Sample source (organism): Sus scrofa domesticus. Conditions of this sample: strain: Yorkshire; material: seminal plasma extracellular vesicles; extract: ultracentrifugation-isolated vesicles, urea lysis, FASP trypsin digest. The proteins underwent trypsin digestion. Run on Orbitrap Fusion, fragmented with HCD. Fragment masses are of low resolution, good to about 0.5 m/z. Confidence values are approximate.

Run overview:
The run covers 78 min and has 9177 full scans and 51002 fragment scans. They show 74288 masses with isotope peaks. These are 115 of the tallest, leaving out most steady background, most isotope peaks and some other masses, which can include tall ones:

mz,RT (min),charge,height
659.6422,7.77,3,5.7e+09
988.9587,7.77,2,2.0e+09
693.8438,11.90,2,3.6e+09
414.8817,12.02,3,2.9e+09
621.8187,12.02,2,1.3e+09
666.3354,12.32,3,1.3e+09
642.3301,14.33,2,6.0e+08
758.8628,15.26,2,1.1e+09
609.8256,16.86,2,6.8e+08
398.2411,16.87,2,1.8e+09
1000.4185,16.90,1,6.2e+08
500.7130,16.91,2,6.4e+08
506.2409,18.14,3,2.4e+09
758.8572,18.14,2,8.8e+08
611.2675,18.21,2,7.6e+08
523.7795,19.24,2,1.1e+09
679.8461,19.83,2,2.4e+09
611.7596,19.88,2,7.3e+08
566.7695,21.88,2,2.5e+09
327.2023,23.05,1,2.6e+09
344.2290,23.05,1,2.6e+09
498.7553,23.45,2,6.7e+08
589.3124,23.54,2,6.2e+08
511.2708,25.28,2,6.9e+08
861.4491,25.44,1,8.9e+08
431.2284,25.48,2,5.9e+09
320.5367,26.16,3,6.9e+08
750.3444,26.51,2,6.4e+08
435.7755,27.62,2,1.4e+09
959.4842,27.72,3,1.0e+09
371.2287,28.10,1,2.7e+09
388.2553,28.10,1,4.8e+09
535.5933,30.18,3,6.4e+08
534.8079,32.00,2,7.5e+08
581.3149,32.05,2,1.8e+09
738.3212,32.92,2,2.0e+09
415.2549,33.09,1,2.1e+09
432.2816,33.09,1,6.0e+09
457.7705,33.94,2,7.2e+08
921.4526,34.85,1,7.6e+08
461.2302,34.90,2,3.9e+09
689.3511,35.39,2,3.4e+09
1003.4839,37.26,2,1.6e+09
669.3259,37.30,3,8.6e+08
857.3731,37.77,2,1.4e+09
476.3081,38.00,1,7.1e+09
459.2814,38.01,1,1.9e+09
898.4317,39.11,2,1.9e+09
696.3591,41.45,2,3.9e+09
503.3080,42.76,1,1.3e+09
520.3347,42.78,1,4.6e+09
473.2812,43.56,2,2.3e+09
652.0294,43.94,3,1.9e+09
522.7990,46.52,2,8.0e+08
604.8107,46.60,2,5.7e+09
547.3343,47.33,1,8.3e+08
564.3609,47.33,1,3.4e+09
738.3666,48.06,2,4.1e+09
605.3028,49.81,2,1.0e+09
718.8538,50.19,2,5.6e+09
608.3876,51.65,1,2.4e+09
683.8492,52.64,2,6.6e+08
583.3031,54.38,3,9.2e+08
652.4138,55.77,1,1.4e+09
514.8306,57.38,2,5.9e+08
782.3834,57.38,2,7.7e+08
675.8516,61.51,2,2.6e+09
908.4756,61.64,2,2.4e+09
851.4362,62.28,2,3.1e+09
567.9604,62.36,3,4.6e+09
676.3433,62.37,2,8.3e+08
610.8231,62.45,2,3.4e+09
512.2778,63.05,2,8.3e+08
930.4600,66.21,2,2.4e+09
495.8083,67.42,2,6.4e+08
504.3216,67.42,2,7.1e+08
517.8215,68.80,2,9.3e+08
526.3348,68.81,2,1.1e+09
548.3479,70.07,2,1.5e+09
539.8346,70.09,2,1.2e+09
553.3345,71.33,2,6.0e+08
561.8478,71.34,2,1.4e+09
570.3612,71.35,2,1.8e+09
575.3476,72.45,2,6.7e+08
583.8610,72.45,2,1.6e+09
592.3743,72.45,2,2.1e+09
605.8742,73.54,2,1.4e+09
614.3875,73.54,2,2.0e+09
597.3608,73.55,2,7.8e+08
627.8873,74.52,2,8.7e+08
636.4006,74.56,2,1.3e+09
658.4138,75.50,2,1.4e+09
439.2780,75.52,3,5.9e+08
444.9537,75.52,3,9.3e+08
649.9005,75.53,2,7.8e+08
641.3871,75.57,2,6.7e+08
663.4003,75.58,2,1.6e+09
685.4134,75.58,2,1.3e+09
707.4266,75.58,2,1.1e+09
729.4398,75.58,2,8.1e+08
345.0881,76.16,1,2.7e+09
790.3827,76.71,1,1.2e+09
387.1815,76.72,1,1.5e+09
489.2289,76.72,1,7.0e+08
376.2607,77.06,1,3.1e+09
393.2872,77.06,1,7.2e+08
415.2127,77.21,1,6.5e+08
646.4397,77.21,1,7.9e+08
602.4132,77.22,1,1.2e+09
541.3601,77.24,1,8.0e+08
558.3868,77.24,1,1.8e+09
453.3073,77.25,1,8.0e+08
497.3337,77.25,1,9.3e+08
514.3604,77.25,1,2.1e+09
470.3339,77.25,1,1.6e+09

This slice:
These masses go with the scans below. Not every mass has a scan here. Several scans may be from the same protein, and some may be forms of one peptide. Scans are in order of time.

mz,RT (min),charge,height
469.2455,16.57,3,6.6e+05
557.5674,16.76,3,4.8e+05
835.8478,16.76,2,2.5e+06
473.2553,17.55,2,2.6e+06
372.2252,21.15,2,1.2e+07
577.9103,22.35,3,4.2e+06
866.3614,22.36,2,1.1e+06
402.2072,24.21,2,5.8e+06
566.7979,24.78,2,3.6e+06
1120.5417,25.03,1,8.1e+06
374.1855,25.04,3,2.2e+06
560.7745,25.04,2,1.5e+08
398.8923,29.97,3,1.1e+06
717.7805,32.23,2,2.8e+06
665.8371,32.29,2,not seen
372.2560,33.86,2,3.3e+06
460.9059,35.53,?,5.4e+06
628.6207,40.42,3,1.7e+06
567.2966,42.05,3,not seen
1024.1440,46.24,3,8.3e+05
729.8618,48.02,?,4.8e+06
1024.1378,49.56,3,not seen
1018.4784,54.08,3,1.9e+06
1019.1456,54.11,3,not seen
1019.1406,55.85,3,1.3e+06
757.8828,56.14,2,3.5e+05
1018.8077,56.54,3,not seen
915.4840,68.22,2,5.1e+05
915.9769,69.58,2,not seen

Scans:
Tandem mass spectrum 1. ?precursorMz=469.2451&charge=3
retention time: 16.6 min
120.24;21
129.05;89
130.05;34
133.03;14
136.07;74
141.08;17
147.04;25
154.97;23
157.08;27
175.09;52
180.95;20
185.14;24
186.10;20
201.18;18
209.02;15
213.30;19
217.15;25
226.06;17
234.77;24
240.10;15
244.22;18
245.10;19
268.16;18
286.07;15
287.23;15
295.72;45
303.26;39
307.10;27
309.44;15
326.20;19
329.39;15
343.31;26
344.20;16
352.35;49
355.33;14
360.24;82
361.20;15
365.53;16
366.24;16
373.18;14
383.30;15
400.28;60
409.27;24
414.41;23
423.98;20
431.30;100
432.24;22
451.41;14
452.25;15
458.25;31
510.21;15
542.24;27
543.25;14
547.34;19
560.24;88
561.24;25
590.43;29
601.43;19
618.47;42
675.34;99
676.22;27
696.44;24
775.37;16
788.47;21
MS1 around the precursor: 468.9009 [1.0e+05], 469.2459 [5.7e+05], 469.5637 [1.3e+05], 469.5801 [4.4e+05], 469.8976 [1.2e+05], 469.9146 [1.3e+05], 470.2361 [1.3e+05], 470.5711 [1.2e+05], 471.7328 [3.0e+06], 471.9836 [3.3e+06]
Matches:
#1 KRN(+0.98)FALDEAGQR: 0.98
Source protein: Plasma membrane ascorbate-dependent reductase CYBRD1 (A0A481BNG1)
Peak labels:
mz,ion
175.09,y1
303.26,y2
360.24,y3
431.30,y4
560.24,y5
675.34,y6
788.47,y7
400.28,b3
547.34,b4
618.47,b5
366.24,b6++
423.98,b7++
590.43,a5
120.24,Imm-F
361.20,y3 13C
432.24,y4 13C
676.22,y6 13C

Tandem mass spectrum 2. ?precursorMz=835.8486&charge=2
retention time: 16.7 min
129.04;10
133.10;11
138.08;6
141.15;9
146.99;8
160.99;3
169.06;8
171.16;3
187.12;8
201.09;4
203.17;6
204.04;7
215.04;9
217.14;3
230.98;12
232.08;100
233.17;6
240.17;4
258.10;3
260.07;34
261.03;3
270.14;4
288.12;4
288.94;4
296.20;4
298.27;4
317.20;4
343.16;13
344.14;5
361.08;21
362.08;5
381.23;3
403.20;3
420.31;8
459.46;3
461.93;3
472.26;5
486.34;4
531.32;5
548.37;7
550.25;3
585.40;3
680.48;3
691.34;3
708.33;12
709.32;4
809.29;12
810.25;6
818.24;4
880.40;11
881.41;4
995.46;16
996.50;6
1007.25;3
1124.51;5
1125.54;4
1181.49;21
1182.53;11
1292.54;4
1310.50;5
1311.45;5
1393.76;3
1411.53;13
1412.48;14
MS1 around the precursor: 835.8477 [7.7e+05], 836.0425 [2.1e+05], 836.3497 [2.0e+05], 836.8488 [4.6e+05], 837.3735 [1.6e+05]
Matches:
#1 C(+57.02)VTEGEDATC(+57.02)QC(+57.02)LK: 0.99
Source protein: Pro-epidermal growth factor (EGF, Q00968)
Peak labels:
mz,ion
146.99,y1
420.31,y3
548.37,y4
708.33,y5
809.29,y6
880.40,y7
995.46,y8
1124.51,y9
1181.49,y10
1310.50,y11
361.08,b3
129.04,y1-H2O
403.20,y3-NH3
531.32,y4-NH3
691.34,y5-NH3
1292.54,y11-H2O
343.16,b3-H2O
472.26,b4-H2O
133.10,a1
232.08,a2
260.07,b2 or y2
1411.53,b12 or y12
362.08,b3 13C
709.32,y5 13C
810.25,y6 13C
881.41,y7 13C
996.50,y8 13C
1125.54,y9 13C
1182.53,y10 13C
1311.45,y11 13C

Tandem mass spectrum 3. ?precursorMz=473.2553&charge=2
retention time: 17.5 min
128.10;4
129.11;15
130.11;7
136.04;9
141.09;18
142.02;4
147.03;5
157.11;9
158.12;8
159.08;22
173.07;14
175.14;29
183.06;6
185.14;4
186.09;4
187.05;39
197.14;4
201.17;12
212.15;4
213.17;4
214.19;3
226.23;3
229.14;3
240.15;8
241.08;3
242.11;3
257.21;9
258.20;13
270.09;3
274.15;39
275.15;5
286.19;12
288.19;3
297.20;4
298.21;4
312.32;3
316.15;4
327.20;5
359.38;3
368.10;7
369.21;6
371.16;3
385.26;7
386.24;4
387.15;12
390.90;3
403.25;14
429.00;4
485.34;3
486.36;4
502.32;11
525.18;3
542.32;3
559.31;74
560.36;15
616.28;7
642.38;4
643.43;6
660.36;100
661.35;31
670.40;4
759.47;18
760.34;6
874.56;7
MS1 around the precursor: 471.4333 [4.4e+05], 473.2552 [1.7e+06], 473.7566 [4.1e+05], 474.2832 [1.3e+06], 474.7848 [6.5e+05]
Matches:
#1 ADVTGVEVR: 0.99
Source protein: Pro-epidermal growth factor (EGF, Q00968)
Peak labels:
mz,ion
175.14,y1
274.15,y2
403.25,y3
502.32,y4
559.31,y5
660.36,y6
759.47,y7
874.56,y8
187.05,b2
286.19,b3
387.15,b4
157.11,y1-H2O
257.21,y2-NH3
385.26,y3-H2O
485.34,y4-NH3
542.32,y5-NH3
642.38,y6-H2O
643.43,y6-NH3
159.08,a2
258.20,a3
560.36,y5 13C
661.35,y6 13C
760.34,y7 13C

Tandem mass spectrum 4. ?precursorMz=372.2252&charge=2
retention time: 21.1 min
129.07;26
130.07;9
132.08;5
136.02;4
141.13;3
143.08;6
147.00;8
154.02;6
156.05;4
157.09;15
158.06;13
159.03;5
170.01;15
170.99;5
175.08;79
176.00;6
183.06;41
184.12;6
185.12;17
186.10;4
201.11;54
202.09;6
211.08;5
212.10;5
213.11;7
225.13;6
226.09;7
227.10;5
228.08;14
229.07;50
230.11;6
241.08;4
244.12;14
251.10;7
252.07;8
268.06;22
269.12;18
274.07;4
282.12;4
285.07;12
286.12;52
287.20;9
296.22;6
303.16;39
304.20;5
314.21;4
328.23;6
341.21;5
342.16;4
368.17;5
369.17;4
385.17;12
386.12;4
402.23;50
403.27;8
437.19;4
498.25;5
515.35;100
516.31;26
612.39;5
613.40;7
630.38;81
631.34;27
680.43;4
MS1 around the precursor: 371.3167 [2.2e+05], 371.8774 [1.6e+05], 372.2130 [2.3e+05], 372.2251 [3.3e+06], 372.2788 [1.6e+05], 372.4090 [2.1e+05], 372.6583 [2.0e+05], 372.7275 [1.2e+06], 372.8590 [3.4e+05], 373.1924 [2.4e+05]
Matches:
#1 ELVVGAR: 0.60
#2 LNINAAK: 0.10
#3 EVVGALR: 0.10
#4 VGALQQK: 0.05
Peak labels (best match):
mz,ion
175.08,y1
303.16,y3
402.23,y4
498.25,b5
157.09,y1-H2O
228.08,y2-H2O
285.07,y3-H2O
385.17,y4-NH3
225.13,b2-H2O
314.21,a3
386.12,y4-NH3 13C
403.27,y4 13C

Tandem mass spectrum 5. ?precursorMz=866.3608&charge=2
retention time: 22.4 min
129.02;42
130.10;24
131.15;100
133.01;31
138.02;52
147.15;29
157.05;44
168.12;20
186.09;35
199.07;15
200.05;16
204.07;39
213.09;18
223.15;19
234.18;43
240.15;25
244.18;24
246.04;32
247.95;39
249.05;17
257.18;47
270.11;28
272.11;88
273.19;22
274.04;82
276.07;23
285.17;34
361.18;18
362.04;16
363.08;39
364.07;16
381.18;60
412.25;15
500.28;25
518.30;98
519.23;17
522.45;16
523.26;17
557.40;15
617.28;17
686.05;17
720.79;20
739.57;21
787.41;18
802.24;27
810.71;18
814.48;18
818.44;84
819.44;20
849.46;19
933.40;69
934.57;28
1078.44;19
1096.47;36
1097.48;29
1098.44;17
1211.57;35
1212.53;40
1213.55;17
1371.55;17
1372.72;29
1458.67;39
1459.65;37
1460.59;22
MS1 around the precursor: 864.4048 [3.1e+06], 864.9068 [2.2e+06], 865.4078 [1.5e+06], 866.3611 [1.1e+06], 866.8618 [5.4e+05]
Matches:
#1 IC(+57.02)SC(+57.02)DYDGGSVHFSK: 0.99
Source protein: Pro-epidermal growth factor (EGF, Q00968)
Peak labels:
mz,ion
147.15,y1
234.18,y2
518.30,y4
617.28,y5
818.44,y8
933.40,y9
1096.47,y10
1211.57,y11
1371.55,y12
1458.67,y13
274.04,b2
361.18,b3
500.28,y4-H2O
1078.44,y10-H2O
720.79,y13-H2O++
246.04,a2
381.18,y3 or y7++
519.23,y4 13C
819.44,y8 13C
934.57,y9 13C
1097.48,y10 13C
1459.65,y13 13C

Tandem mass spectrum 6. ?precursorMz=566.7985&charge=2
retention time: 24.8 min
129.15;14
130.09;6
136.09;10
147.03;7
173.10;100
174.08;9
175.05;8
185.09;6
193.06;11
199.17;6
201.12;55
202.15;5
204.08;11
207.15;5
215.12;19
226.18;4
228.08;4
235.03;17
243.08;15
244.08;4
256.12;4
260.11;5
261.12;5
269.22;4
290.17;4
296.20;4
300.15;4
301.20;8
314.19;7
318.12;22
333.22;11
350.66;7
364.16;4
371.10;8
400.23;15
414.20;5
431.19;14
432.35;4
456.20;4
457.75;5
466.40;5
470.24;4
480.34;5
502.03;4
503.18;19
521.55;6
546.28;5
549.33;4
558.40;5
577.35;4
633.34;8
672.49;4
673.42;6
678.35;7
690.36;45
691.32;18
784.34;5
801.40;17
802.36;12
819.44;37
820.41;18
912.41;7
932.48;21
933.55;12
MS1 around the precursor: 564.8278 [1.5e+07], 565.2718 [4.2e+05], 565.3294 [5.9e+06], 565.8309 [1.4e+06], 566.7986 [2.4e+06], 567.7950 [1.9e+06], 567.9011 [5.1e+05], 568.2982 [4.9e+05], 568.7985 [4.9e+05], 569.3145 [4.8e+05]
Matches:
#1 SLIEGSDLNGK: 0.99
Source protein: Pro-epidermal growth factor (EGF, Q00968)
Peak labels:
mz,ion
147.03,y1
204.08,y2
318.12,y3
431.19,y4
546.28,y5
633.34,y6
690.36,y7
819.44,y8
932.48,y9
201.12,b2
314.19,b3
129.15,y1-H2O
300.15,y3-H2O
301.20,y3-NH3
414.20,y4-NH3
801.40,y8-H2O
296.20,b3-H2O
912.41,b9-NH3
173.10,a2
432.35,y4 13C
691.32,y7 13C
820.41,y8 13C
933.55,y9 13C

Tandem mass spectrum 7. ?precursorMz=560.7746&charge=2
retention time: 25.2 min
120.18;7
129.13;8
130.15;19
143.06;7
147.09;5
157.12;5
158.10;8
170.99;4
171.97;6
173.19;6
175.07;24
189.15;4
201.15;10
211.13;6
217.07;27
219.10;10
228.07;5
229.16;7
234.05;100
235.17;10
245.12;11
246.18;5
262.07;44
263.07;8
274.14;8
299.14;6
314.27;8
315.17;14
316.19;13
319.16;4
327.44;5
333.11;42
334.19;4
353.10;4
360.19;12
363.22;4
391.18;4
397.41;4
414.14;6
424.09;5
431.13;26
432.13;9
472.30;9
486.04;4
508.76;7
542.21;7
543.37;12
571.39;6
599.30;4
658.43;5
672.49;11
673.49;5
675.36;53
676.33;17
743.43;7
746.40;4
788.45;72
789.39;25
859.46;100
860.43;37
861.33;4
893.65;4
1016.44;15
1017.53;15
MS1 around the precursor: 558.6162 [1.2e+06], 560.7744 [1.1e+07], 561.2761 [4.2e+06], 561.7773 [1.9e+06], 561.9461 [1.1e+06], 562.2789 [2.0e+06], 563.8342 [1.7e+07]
Relative to scan 1, the neutral mass is about 285.18 Da lighter. Recurring here: scan 1's y1, y3, y4, y6 and y7. Moved by the same mass: that scan's b4 to 262.07 (b2 here), b5 to 333.11 (b3 here).
Matches:
#1 NFALDEAGQR: 0.99
Source protein: Plasma membrane ascorbate-dependent reductase CYBRD1 (A0A481BNG1)
Peak labels:
mz,ion
175.07,y1
360.19,y3
431.13,y4
675.36,y6
788.45,y7
859.46,y8
262.07,b2
333.11,b3
157.12,y1-H2O
158.10,y1-NH3
414.14,y4-NH3
542.21,y5-H2O
245.12,b2-NH3
315.17,b3-H2O
743.43,b7-H2O
234.05,a2
120.18,Imm-F
432.13,y4 13C
676.33,y6 13C
789.39,y7 13C
860.43,y8 13C

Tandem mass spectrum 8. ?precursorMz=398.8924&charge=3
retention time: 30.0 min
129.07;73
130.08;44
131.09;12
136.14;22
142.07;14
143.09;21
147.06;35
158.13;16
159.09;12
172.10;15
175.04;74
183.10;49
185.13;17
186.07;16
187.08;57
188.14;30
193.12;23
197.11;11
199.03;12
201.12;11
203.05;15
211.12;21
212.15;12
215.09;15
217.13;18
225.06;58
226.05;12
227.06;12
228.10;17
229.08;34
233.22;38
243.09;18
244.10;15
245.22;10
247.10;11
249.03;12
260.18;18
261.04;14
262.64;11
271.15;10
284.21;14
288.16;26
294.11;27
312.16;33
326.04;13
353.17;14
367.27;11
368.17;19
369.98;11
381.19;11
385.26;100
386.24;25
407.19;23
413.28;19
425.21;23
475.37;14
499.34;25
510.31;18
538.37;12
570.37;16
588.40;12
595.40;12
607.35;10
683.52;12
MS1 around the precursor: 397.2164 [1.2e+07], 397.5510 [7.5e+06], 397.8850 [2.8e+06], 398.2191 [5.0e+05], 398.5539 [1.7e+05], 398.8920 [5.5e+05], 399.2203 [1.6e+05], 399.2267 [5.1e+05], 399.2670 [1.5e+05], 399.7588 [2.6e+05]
Matches:
#1 SHSLLSANPLR: 0.99
Source protein: Pro-epidermal growth factor (EGF, Q00968)
Peak labels:
mz,ion
175.04,y1
288.16,y2
385.26,y3
499.34,y4
570.37,y5
225.06,b2
312.16,b3
425.21,b4
538.37,b5
158.13,y1-NH3
271.15,y2-NH3
367.27,y3-H2O
294.11,b3-H2O
407.19,b4-H2O
607.35,b6-H2O
197.11,a2
386.24,y3 13C

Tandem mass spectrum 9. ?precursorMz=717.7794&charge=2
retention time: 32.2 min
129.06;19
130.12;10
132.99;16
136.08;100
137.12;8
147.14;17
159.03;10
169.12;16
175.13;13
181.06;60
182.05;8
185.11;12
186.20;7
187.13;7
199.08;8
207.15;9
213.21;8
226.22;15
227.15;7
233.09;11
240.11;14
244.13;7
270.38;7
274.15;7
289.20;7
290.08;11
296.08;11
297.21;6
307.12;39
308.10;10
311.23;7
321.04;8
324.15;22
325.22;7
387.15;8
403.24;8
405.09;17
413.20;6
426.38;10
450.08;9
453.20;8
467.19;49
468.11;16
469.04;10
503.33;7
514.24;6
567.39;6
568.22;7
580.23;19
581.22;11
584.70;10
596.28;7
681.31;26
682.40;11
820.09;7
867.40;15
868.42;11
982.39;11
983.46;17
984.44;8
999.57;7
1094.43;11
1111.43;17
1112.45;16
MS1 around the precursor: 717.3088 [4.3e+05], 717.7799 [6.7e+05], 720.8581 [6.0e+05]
Matches:
#1 YC(+57.02)EDWTIC(+57.02)C(+57.02)K: 0.99
Source protein: Beta-defensin (A0A4X1V767)
Peak labels:
mz,ion
147.14,y1
307.12,y2
467.19,y3
580.23,y4
681.31,y5
867.40,y6
982.39,y7
1111.43,y8
324.15,b2
453.20,b3
568.22,b4
129.06,y1-H2O
289.20,y2-H2O
290.08,y2-NH3
450.08,y3-NH3
1094.43,y8-NH3
296.08,a2
159.03,Imm-W
468.11,y3 13C
682.40,y5 13C

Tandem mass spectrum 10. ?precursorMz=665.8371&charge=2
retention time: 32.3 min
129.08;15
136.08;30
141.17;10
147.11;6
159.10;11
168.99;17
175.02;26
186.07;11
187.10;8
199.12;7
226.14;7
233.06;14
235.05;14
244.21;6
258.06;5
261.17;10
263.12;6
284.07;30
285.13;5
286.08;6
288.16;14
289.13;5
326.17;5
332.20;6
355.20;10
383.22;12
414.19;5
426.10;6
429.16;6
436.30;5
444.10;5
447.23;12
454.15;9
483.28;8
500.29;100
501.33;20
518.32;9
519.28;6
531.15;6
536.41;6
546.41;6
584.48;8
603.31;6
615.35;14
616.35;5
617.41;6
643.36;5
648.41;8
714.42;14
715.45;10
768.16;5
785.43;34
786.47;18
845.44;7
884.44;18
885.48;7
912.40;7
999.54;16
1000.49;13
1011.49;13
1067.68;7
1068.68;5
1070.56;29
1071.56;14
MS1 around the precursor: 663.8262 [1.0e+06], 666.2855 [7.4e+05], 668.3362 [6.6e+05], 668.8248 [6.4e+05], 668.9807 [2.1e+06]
Matches:
#1 YPAN(+0.98)VAVDPVER: 0.99
Source protein: Pro-epidermal growth factor (EGF, Q00968)
Peak labels:
mz,ion
175.02,y1
500.29,y4
615.35,y5
714.42,y6
785.43,y7
884.44,y8
999.54,y9
1070.56,y10
584.48,y11++
261.17,b2
332.20,b3
447.23,b4
546.41,b5
617.41,b6
286.08,y2-H2O
483.28,y4-NH3
429.16,b4-H2O
233.06,a2
518.32,a5
501.33,y4 13C
616.35,y5 13C
786.47,y7 13C
885.48,y8 13C
1071.56,y10 13C

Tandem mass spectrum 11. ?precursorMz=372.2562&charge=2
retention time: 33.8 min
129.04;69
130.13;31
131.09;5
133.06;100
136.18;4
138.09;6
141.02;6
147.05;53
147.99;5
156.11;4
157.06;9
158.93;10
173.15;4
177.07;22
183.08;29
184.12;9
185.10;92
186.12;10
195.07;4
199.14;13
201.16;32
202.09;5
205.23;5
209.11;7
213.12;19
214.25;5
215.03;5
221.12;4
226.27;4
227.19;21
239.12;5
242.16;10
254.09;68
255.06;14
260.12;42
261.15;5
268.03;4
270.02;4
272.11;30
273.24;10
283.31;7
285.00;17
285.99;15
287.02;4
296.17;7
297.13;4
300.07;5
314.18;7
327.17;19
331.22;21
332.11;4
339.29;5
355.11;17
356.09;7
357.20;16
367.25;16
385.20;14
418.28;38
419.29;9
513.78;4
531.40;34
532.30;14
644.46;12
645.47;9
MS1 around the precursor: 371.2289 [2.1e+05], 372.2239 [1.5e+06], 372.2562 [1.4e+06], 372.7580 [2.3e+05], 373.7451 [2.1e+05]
Matches:
#1 VLLSALK: 0.95
Source protein: Pro-epidermal growth factor (EGF, Q00968)
Peak labels:
mz,ion
147.05,y1
260.12,y2
331.22,y3
418.28,y4
531.40,y5
644.46,y6
213.12,b2
129.04,y1-H2O
242.16,y2-H2O
195.07,b2-H2O
185.10,a2
419.29,y4 13C
532.30,y5 13C

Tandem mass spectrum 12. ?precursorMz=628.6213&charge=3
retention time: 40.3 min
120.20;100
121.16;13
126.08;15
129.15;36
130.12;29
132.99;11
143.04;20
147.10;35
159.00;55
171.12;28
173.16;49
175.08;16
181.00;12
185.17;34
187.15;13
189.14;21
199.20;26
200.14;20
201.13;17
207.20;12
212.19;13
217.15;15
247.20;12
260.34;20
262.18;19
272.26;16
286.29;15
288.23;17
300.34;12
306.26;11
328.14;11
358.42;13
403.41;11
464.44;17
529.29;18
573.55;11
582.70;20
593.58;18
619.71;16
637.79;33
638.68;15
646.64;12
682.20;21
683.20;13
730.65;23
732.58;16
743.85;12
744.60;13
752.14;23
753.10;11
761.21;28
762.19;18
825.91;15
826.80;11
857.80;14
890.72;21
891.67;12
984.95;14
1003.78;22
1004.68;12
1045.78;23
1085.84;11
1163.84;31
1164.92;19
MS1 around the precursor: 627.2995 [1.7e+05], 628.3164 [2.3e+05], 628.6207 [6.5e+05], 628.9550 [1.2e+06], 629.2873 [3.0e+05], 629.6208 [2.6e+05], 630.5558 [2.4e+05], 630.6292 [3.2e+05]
Matches:
#1 ESFGTAQC(+57.02)LC(+57.02)HEGFLK: 0.99
Source protein: Pro-epidermal growth factor (EGF, Q00968)
Peak labels:
mz,ion
147.10,y1
260.34,y2
464.44,y4
730.65,y6
890.72,y7
1003.78,y8
1163.84,y9
582.70,y9++
682.20,y11++
732.58,y12++
761.21,y13++
217.15,b2
129.15,y1-H2O
403.41,b4-H2O
593.58,y5 or b6
646.64,y10++ or b11++
120.20,Imm-F
891.67,y7 13C
1004.68,y8 13C
1164.92,y9 13C

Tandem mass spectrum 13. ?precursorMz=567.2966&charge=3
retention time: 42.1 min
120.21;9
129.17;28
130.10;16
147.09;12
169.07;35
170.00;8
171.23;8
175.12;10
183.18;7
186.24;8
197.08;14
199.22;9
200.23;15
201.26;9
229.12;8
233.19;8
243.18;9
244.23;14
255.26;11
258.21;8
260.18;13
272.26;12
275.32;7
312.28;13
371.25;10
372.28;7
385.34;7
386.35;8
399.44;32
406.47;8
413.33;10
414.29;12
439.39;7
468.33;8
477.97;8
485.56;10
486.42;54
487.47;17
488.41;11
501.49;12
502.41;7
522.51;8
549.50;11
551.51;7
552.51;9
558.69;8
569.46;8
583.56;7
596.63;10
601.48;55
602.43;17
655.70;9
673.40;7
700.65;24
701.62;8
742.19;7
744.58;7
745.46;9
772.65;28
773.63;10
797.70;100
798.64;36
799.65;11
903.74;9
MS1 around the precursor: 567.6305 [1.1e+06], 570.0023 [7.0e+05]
Matches:
#1 GKDLSDGVMPVDTLPR: 0.99
Source protein: Pro-epidermal growth factor (EGF, Q00968)
Peak labels:
mz,ion
175.12,y1
272.26,y2
385.34,y3
486.42,y4
601.48,y5
797.70,y7
399.44,y7++
186.24,b2
414.29,b4
501.49,b5
673.40,b7
772.65,b8
903.74,b9
255.26,y2-NH3
468.33,y4-H2O
583.56,y5-H2O
700.65,y6 or y13++
487.47,y4 13C
602.43,y5 13C
773.63,b8 13C
798.64,y7 13C

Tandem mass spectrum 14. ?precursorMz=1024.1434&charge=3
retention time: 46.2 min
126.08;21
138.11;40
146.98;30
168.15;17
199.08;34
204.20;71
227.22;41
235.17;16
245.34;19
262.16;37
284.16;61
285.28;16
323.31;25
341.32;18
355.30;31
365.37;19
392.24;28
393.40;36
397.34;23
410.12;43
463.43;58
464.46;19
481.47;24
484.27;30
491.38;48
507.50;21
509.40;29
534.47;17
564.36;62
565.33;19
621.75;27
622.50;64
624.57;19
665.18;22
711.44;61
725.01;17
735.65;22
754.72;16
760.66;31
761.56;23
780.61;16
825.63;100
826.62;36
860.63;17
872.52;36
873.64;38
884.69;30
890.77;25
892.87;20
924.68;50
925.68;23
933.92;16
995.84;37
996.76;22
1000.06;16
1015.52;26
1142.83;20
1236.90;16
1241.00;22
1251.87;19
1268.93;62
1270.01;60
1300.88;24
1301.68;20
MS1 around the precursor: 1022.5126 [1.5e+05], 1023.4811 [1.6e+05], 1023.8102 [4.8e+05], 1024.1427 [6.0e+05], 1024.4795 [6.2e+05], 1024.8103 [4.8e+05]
Matches:
#1 EPNSVLLHPNGGAPEGAEGTM(+15.99)AVNFGNMDK isolated at M+1: 0.95
Source protein: Plasma membrane ascorbate-dependent reductase CYBRD1 (A0A481BNG1)
Peak labels:
mz,ion
262.16,y2
393.40,y3
507.50,y4
564.36,y5
711.44,y6
825.63,y7
924.68,y8
995.84,y9
1142.83,y10
1300.88,y12
892.87,y17++
227.22,b2
341.32,b3
890.77,b8
323.31,b3-H2O
509.40,b5-H2O
735.65,b7-H2O
872.52,b8-H2O
873.64,b8-NH3
199.08,a2
622.50,y11++ or b6-H2O
565.33,y5 13C
826.62,y7 13C
925.68,y8 13C
996.76,y9 13C
1301.68,y12 13C

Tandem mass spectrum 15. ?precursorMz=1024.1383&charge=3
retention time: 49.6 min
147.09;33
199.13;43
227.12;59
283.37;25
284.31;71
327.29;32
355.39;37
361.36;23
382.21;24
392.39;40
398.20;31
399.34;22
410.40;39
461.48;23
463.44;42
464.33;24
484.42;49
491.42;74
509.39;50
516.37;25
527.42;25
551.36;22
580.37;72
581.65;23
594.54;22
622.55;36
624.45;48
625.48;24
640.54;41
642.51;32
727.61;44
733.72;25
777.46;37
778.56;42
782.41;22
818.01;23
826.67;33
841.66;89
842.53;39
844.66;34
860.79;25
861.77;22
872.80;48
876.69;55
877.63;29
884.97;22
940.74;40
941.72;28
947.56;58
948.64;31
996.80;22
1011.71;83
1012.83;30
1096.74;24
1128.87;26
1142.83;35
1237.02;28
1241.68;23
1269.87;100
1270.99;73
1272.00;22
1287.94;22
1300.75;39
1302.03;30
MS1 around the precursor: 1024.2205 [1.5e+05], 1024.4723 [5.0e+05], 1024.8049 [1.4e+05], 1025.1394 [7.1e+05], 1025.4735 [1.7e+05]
Matches:
#1 EPNSVLLHPN(+0.98)GGAPEGAEGTMAVNFGNM(+15.99)DK: 0.90
Source protein: Plasma membrane ascorbate-dependent reductase CYBRD1 (A0A481BNG1)
Peak labels:
mz,ion
147.09,y1
580.37,y5
727.61,y6
841.66,y7
940.74,y8
1011.71,y9
1142.83,y10
1300.75,y12
227.12,b2
527.42,b5
640.54,b6
1287.94,b13
410.40,b4-H2O
509.39,b5-H2O
1269.87,b13-H2O
199.13,a2
622.55,y11++ or b6-H2O
842.53,y7 13C
941.72,y8 13C
1012.83,y9 13C
1270.99,b13-H2O 13C

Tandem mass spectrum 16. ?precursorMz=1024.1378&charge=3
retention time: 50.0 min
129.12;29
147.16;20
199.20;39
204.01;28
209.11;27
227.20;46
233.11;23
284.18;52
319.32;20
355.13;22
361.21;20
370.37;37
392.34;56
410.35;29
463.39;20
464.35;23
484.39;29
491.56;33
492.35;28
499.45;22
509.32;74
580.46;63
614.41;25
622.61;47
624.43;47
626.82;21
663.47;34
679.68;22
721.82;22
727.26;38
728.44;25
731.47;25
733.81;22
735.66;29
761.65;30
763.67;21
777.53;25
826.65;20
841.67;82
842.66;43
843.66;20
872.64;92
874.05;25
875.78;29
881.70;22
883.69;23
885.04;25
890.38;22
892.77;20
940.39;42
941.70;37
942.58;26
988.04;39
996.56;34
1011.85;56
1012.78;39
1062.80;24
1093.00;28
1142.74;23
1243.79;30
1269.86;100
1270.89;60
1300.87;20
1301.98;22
Same precursor as scan 15 and at about the same time. The peaks in common include scan 15's y1, y5, y6, y7, y8, y9, y10 and y12.
Matches:
#1 EPNSVLLHPN(+0.98)GGAPEGAEGTMAVNFGNM(+15.99)DK: 0.70
Source protein: Plasma membrane ascorbate-dependent reductase CYBRD1 (A0A481BNG1), if the peptide is right
Peak labels:
mz,ion
147.16,y1
580.46,y5
727.26,y6
841.67,y7
940.39,y8
1011.85,y9
1142.74,y10
1243.79,y11
1300.87,y12
892.77,y17++
227.20,b2
883.69,y17-H2O++
410.35,b4-H2O
735.66,b7-H2O
872.64,b8-H2O
1269.86,b13-H2O
199.20,a2
499.45,a5
622.61,y11++ or b6-H2O
842.66,y7 13C
1012.78,y9 13C
1270.89,b13-H2O 13C

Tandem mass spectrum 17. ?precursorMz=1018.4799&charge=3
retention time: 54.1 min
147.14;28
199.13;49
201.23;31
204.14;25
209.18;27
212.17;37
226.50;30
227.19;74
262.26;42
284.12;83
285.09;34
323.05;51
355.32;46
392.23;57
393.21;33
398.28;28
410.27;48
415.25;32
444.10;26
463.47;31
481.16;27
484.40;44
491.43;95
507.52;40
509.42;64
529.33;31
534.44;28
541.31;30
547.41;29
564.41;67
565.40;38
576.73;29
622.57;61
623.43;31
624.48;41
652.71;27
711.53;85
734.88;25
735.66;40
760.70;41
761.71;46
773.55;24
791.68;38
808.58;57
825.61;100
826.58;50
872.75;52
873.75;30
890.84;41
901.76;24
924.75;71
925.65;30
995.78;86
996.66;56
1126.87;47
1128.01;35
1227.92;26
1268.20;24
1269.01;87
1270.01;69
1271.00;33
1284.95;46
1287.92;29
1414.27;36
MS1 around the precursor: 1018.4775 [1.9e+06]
Matches:
#1 EPNSVLLHPNGGAPEGAEGTMAVNFGNMDK: 0.90
Source protein: Plasma membrane ascorbate-dependent reductase CYBRD1 (A0A481BNG1)
Peak labels:
mz,ion
147.14,y1
262.26,y2
507.52,y4
564.41,y5
711.53,y6
825.61,y7
924.75,y8
995.78,y9
1126.87,y10
1227.92,y11
1284.95,y12
1414.27,y28++
227.19,b2
890.84,b8
547.41,y5-NH3
209.18,b2-H2O
826.58,y7 13C
925.65,y8 13C
996.66,y9 13C
1128.01,y10 13C

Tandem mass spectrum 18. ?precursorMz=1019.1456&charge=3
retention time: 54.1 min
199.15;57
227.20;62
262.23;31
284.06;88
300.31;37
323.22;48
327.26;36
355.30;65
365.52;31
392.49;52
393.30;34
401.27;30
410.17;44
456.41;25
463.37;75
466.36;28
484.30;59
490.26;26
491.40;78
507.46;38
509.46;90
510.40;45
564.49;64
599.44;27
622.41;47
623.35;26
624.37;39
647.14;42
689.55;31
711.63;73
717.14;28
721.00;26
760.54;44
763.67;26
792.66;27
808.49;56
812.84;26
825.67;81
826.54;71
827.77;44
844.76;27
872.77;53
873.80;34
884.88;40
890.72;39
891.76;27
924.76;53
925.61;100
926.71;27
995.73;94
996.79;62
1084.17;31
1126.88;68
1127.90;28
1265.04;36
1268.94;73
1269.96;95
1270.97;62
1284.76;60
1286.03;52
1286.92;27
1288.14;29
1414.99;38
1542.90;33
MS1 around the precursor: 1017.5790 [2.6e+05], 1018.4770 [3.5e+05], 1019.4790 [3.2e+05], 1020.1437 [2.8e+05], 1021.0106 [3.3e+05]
Matches:
#1 EPNSVLLHPNGGAPEGAEGTMAVNFGNMDK isolated at M+2: 0.80
#2 EPNSVLLHPNGGAPEGAEGTMAVN(+0.98)FGNMDK isolated at M+1: 0.10
Source protein: Plasma membrane ascorbate-dependent reductase CYBRD1 (A0A481BNG1)
Peak labels (best match):
mz,ion
262.23,y2
507.46,y4
564.49,y5
711.63,y6
825.67,y7
924.76,y8
995.73,y9
1126.88,y10
1284.76,y12
884.88,y17++
227.20,b2
890.72,b8
891.76,b8 13C
996.79,y9 13C
1127.90,y10 13C

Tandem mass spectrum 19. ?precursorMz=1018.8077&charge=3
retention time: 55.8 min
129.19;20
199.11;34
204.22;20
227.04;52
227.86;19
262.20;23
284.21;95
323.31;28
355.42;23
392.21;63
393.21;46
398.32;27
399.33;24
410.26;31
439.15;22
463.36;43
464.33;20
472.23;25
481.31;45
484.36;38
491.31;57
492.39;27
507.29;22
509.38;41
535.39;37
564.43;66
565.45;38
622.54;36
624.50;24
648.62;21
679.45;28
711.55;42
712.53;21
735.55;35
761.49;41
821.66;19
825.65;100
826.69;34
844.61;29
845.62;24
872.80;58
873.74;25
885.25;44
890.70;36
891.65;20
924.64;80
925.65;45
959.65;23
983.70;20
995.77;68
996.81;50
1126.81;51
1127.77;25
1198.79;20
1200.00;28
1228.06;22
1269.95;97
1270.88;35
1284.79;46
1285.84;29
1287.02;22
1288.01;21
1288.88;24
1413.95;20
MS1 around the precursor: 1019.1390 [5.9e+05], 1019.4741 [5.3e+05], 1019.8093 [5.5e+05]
Against scan 17, the neutral mass is about 0.98 Da heavier. Recurring here: that scan's y4, y5, y6, y7, y8, y9, y10 and y12.
Matches:
#1 EPNSVLLHPN(+0.98)GGAPEGAEGTMAVNFGNMDK: 0.75
#2 EPNSVLLHPNGGAPEGAEGTMAVN(+0.98)FGNMDK: 0.05
Source protein: Plasma membrane ascorbate-dependent reductase CYBRD1 (A0A481BNG1), if the peptide is right
Peak labels (best match):
mz,ion
262.20,y2
507.29,y4
564.43,y5
711.55,y6
825.65,y7
924.64,y8
995.77,y9
1126.81,y10
1284.79,y12
1413.95,y13
890.70,b8
821.66,b17++
129.19,y1-H2O
323.31,b3-H2O
622.54,b6-H2O
1198.79,b12-H2O
959.65,a9
712.53,y6 13C
826.69,y7 13C
891.65,b8 13C
925.65,y8 13C
996.81,y9 13C
1127.77,y10 13C
1285.84,y12 13C

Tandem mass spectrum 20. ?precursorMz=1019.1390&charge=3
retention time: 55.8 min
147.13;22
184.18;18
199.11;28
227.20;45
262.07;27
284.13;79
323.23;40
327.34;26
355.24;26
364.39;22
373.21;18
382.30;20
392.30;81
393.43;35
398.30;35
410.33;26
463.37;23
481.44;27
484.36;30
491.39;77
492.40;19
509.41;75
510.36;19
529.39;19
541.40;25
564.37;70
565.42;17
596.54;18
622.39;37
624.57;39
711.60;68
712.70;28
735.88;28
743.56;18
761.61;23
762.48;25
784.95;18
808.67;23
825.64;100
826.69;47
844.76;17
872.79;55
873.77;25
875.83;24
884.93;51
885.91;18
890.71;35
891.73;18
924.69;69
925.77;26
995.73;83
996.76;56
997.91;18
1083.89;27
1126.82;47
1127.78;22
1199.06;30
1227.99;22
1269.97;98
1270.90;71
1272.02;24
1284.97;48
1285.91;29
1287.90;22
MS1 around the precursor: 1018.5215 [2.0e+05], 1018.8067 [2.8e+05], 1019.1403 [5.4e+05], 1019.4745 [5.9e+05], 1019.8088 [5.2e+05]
Matches:
#1 EPNSVLLHPN(+0.98)GGAPEGAEGTMAVNFGNMDK isolated at M+1: 0.80
Source protein: Plasma membrane ascorbate-dependent reductase CYBRD1 (A0A481BNG1), if the peptide is right
Peak labels:
mz,ion
393.43,y3
564.37,y5
711.60,y6
825.64,y7
924.69,y8
995.73,y9
1126.82,y10
1284.97,y12
227.20,b2
890.71,b8
1287.90,b13
875.83,y17-H2O++
410.33,b4-H2O
565.42,y5 13C
712.70,y6 13C
826.69,y7 13C
891.73,b8 13C
925.77,y8 13C
996.76,y9 13C
1127.78,y10 13C
1285.91,y12 13C

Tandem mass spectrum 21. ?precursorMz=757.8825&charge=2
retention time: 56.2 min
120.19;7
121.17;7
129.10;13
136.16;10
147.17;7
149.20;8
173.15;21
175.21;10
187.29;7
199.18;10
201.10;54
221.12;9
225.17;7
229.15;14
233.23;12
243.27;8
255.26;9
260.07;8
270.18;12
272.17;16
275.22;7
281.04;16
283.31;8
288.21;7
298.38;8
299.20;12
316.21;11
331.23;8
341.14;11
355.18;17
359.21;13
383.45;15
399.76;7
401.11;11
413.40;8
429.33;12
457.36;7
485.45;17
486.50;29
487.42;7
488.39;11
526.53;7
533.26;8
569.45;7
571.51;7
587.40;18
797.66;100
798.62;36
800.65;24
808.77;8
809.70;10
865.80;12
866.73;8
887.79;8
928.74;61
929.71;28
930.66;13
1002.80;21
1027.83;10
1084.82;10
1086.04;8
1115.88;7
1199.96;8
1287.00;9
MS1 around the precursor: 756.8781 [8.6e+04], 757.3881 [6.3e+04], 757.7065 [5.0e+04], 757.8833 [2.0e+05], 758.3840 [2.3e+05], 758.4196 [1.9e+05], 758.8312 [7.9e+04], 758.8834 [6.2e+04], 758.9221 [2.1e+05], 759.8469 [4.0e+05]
Relative to scan 13, the neutral mass is about 185.12 Da lighter. The peaks in common include scan 13's y1, y2, y4 and y7. Moved by the same mass: scan 13's b4 to 229.15 (b2 here), b5 to 316.21 (b3 here), b7 to 488.39 (b5 here), b8 to 587.40 (b6 here).
Matches:
#1 DLSDGVMPVDTLPR: 0.99
Source protein: Pro-epidermal growth factor (EGF, Q00968)
Peak labels:
mz,ion
175.21,y1
272.17,y2
486.50,y4
797.66,y7
928.74,y8
1027.83,y9
1084.82,y10
1199.96,y11
1287.00,y12
229.15,b2
316.21,b3
488.39,b5
587.40,b6
255.26,y2-NH3
298.38,b3-H2O
413.40,b4-H2O
569.45,b6-H2O
201.10,a2
288.21,a3
487.42,y4 13C
798.62,y7 13C
929.71,y8 13C

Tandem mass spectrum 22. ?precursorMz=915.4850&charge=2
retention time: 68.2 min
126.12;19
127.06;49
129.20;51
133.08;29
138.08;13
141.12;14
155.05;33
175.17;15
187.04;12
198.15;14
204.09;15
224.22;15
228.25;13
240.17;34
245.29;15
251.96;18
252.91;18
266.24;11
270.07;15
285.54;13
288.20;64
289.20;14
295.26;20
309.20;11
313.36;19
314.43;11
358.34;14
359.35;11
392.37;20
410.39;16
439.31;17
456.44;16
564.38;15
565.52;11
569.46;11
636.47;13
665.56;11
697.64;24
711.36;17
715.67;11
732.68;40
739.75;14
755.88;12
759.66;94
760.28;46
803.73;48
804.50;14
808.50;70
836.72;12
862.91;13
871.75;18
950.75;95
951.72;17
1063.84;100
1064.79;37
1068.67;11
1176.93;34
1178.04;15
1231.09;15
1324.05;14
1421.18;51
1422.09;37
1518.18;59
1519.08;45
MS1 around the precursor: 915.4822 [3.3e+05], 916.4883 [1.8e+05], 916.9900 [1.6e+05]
Matches:
#1 ASGPPPFLLFANSQDIR: 0.99
Source protein: Pro-epidermal growth factor (EGF, Q00968)
Peak labels:
mz,ion
175.17,y1
288.20,y2
732.68,y6
803.73,y7
950.75,y8
1063.84,y9
1176.93,y10
1324.05,y11
1421.18,y12
711.36,y12++
1518.18,y13
759.66,y13++
836.72,y15++
313.36,b4
410.39,b5
715.67,y6-NH3
295.26,b4-H2O
392.37,b5-H2O
636.47,b7-H2O
285.54,a4
951.72,y8 13C
1064.79,y9 13C
1178.04,y10 13C
1422.09,y12 13C
1519.08,y13 13C

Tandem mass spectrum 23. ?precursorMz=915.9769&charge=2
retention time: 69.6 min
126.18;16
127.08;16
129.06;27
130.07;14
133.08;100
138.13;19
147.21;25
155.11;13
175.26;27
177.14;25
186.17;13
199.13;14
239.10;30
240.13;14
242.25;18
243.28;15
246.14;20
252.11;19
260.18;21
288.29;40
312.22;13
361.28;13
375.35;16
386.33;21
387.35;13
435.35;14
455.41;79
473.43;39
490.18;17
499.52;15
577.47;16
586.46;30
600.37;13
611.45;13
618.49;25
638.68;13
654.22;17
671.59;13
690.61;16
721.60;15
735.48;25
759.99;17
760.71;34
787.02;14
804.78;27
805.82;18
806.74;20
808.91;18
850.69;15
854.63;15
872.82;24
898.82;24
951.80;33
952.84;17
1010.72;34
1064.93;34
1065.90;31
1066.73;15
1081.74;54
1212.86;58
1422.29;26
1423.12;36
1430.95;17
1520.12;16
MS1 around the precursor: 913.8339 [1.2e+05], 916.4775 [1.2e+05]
Matches:
#1 ASGPPPFLLFAN(+0.98)SQDIR: 0.85
Source protein: Pro-epidermal growth factor (EGF, Q00968)
Peak labels:
mz,ion
175.26,y1
288.29,y2
618.49,y5
804.78,y7
951.80,y8
1064.93,y9
808.91,y14++
386.33,y3-NH3
805.82,y7 13C
952.84,y8 13C

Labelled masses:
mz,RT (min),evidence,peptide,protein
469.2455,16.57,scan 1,KRN(+0.98)FALDEAGQR,Plasma membrane ascorbate-dependent reductase CYBRD1 (A0A481BNG1)
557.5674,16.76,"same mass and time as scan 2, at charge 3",C(+57.02)VTEGEDATC(+57.02)QC(+57.02)LK,EGF
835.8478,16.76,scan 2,C(+57.02)VTEGEDATC(+57.02)QC(+57.02)LK,EGF
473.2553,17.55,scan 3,ADVTGVEVR,EGF
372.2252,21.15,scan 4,ELVVGAR (uncertain),-
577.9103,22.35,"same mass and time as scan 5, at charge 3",IC(+57.02)SC(+57.02)DYDGGSVHFSK,EGF
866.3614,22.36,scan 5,IC(+57.02)SC(+57.02)DYDGGSVHFSK,EGF
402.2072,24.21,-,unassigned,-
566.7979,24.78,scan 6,SLIEGSDLNGK,EGF
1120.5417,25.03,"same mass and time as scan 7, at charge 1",NFALDEAGQR,Plasma membrane ascorbate-dependent reductase CYBRD1 (A0A481BNG1)
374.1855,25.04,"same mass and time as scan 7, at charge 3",NFALDEAGQR,Plasma membrane ascorbate-dependent reductase CYBRD1 (A0A481BNG1)
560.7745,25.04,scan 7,NFALDEAGQR,Plasma membrane ascorbate-dependent reductase CYBRD1 (A0A481BNG1)
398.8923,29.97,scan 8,SHSLLSANPLR,EGF
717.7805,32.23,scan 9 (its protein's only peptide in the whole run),YC(+57.02)EDWTIC(+57.02)C(+57.02)K,Beta-defensin (A0A4X1V767) (rests on one peptide)
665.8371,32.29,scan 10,YPAN(+0.98)VAVDPVER,EGF
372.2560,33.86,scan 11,VLLSALK,EGF
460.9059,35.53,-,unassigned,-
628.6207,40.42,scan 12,ESFGTAQC(+57.02)LC(+57.02)HEGFLK,EGF
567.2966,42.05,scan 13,GKDLSDGVMPVDTLPR,EGF
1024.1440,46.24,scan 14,EPNSVLLHPNGGAPEGAEGTM(+15.99)AVNFGNMDK isolated at M+1,Plasma membrane ascorbate-dependent reductase CYBRD1 (A0A481BNG1)
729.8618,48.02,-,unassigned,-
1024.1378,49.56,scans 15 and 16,EPNSVLLHPN(+0.98)GGAPEGAEGTMAVNFGNM(+15.99)DK,Plasma membrane ascorbate-dependent reductase CYBRD1 (A0A481BNG1)
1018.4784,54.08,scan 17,EPNSVLLHPNGGAPEGAEGTMAVNFGNMDK,Plasma membrane ascorbate-dependent reductase CYBRD1 (A0A481BNG1)
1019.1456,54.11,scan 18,EPNSVLLHPNGGAPEGAEGTMAVNFGNMDK isolated at M+2 (uncertain),Plasma membrane ascorbate-dependent reductase CYBRD1 (A0A481BNG1)
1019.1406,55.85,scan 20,EPNSVLLHPN(+0.98)GGAPEGAEGTMAVNFGNMDK isolated at M+1 (uncertain),"Plasma membrane ascorbate-dependent reductase CYBRD1 (A0A481BNG1), if the peptide is right"
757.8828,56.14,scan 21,DLSDGVMPVDTLPR,EGF
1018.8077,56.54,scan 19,EPNSVLLHPN(+0.98)GGAPEGAEGTMAVNFGNMDK (uncertain),"Plasma membrane ascorbate-dependent reductase CYBRD1 (A0A481BNG1), if the peptide is right"
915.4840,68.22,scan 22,ASGPPPFLLFANSQDIR,EGF
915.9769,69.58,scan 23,ASGPPPFLLFAN(+0.98)SQDIR,EGF

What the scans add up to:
- Scans 1, 7, 14, 15, 17 and 18: 3 peptides of Plasma membrane ascorbate-dependent reductase CYBRD1 (A0A481BNG1). These scans cover residues 285-314 and 327-338 of its 341 residues. Scans 16, 19 and 20 may belong here too.
- Scans 2, 3, 5, 6, 8, 10, 11, 12, 13, 21, 22 and 23: 11 peptides of Pro-epidermal growth factor (EGF, Q00968). These scans cover residues 152-170, 185-193, 228-242, 478-494, 577-587, 758-773, 793-808, 846-859 and 1189-1199 of its 1214 residues.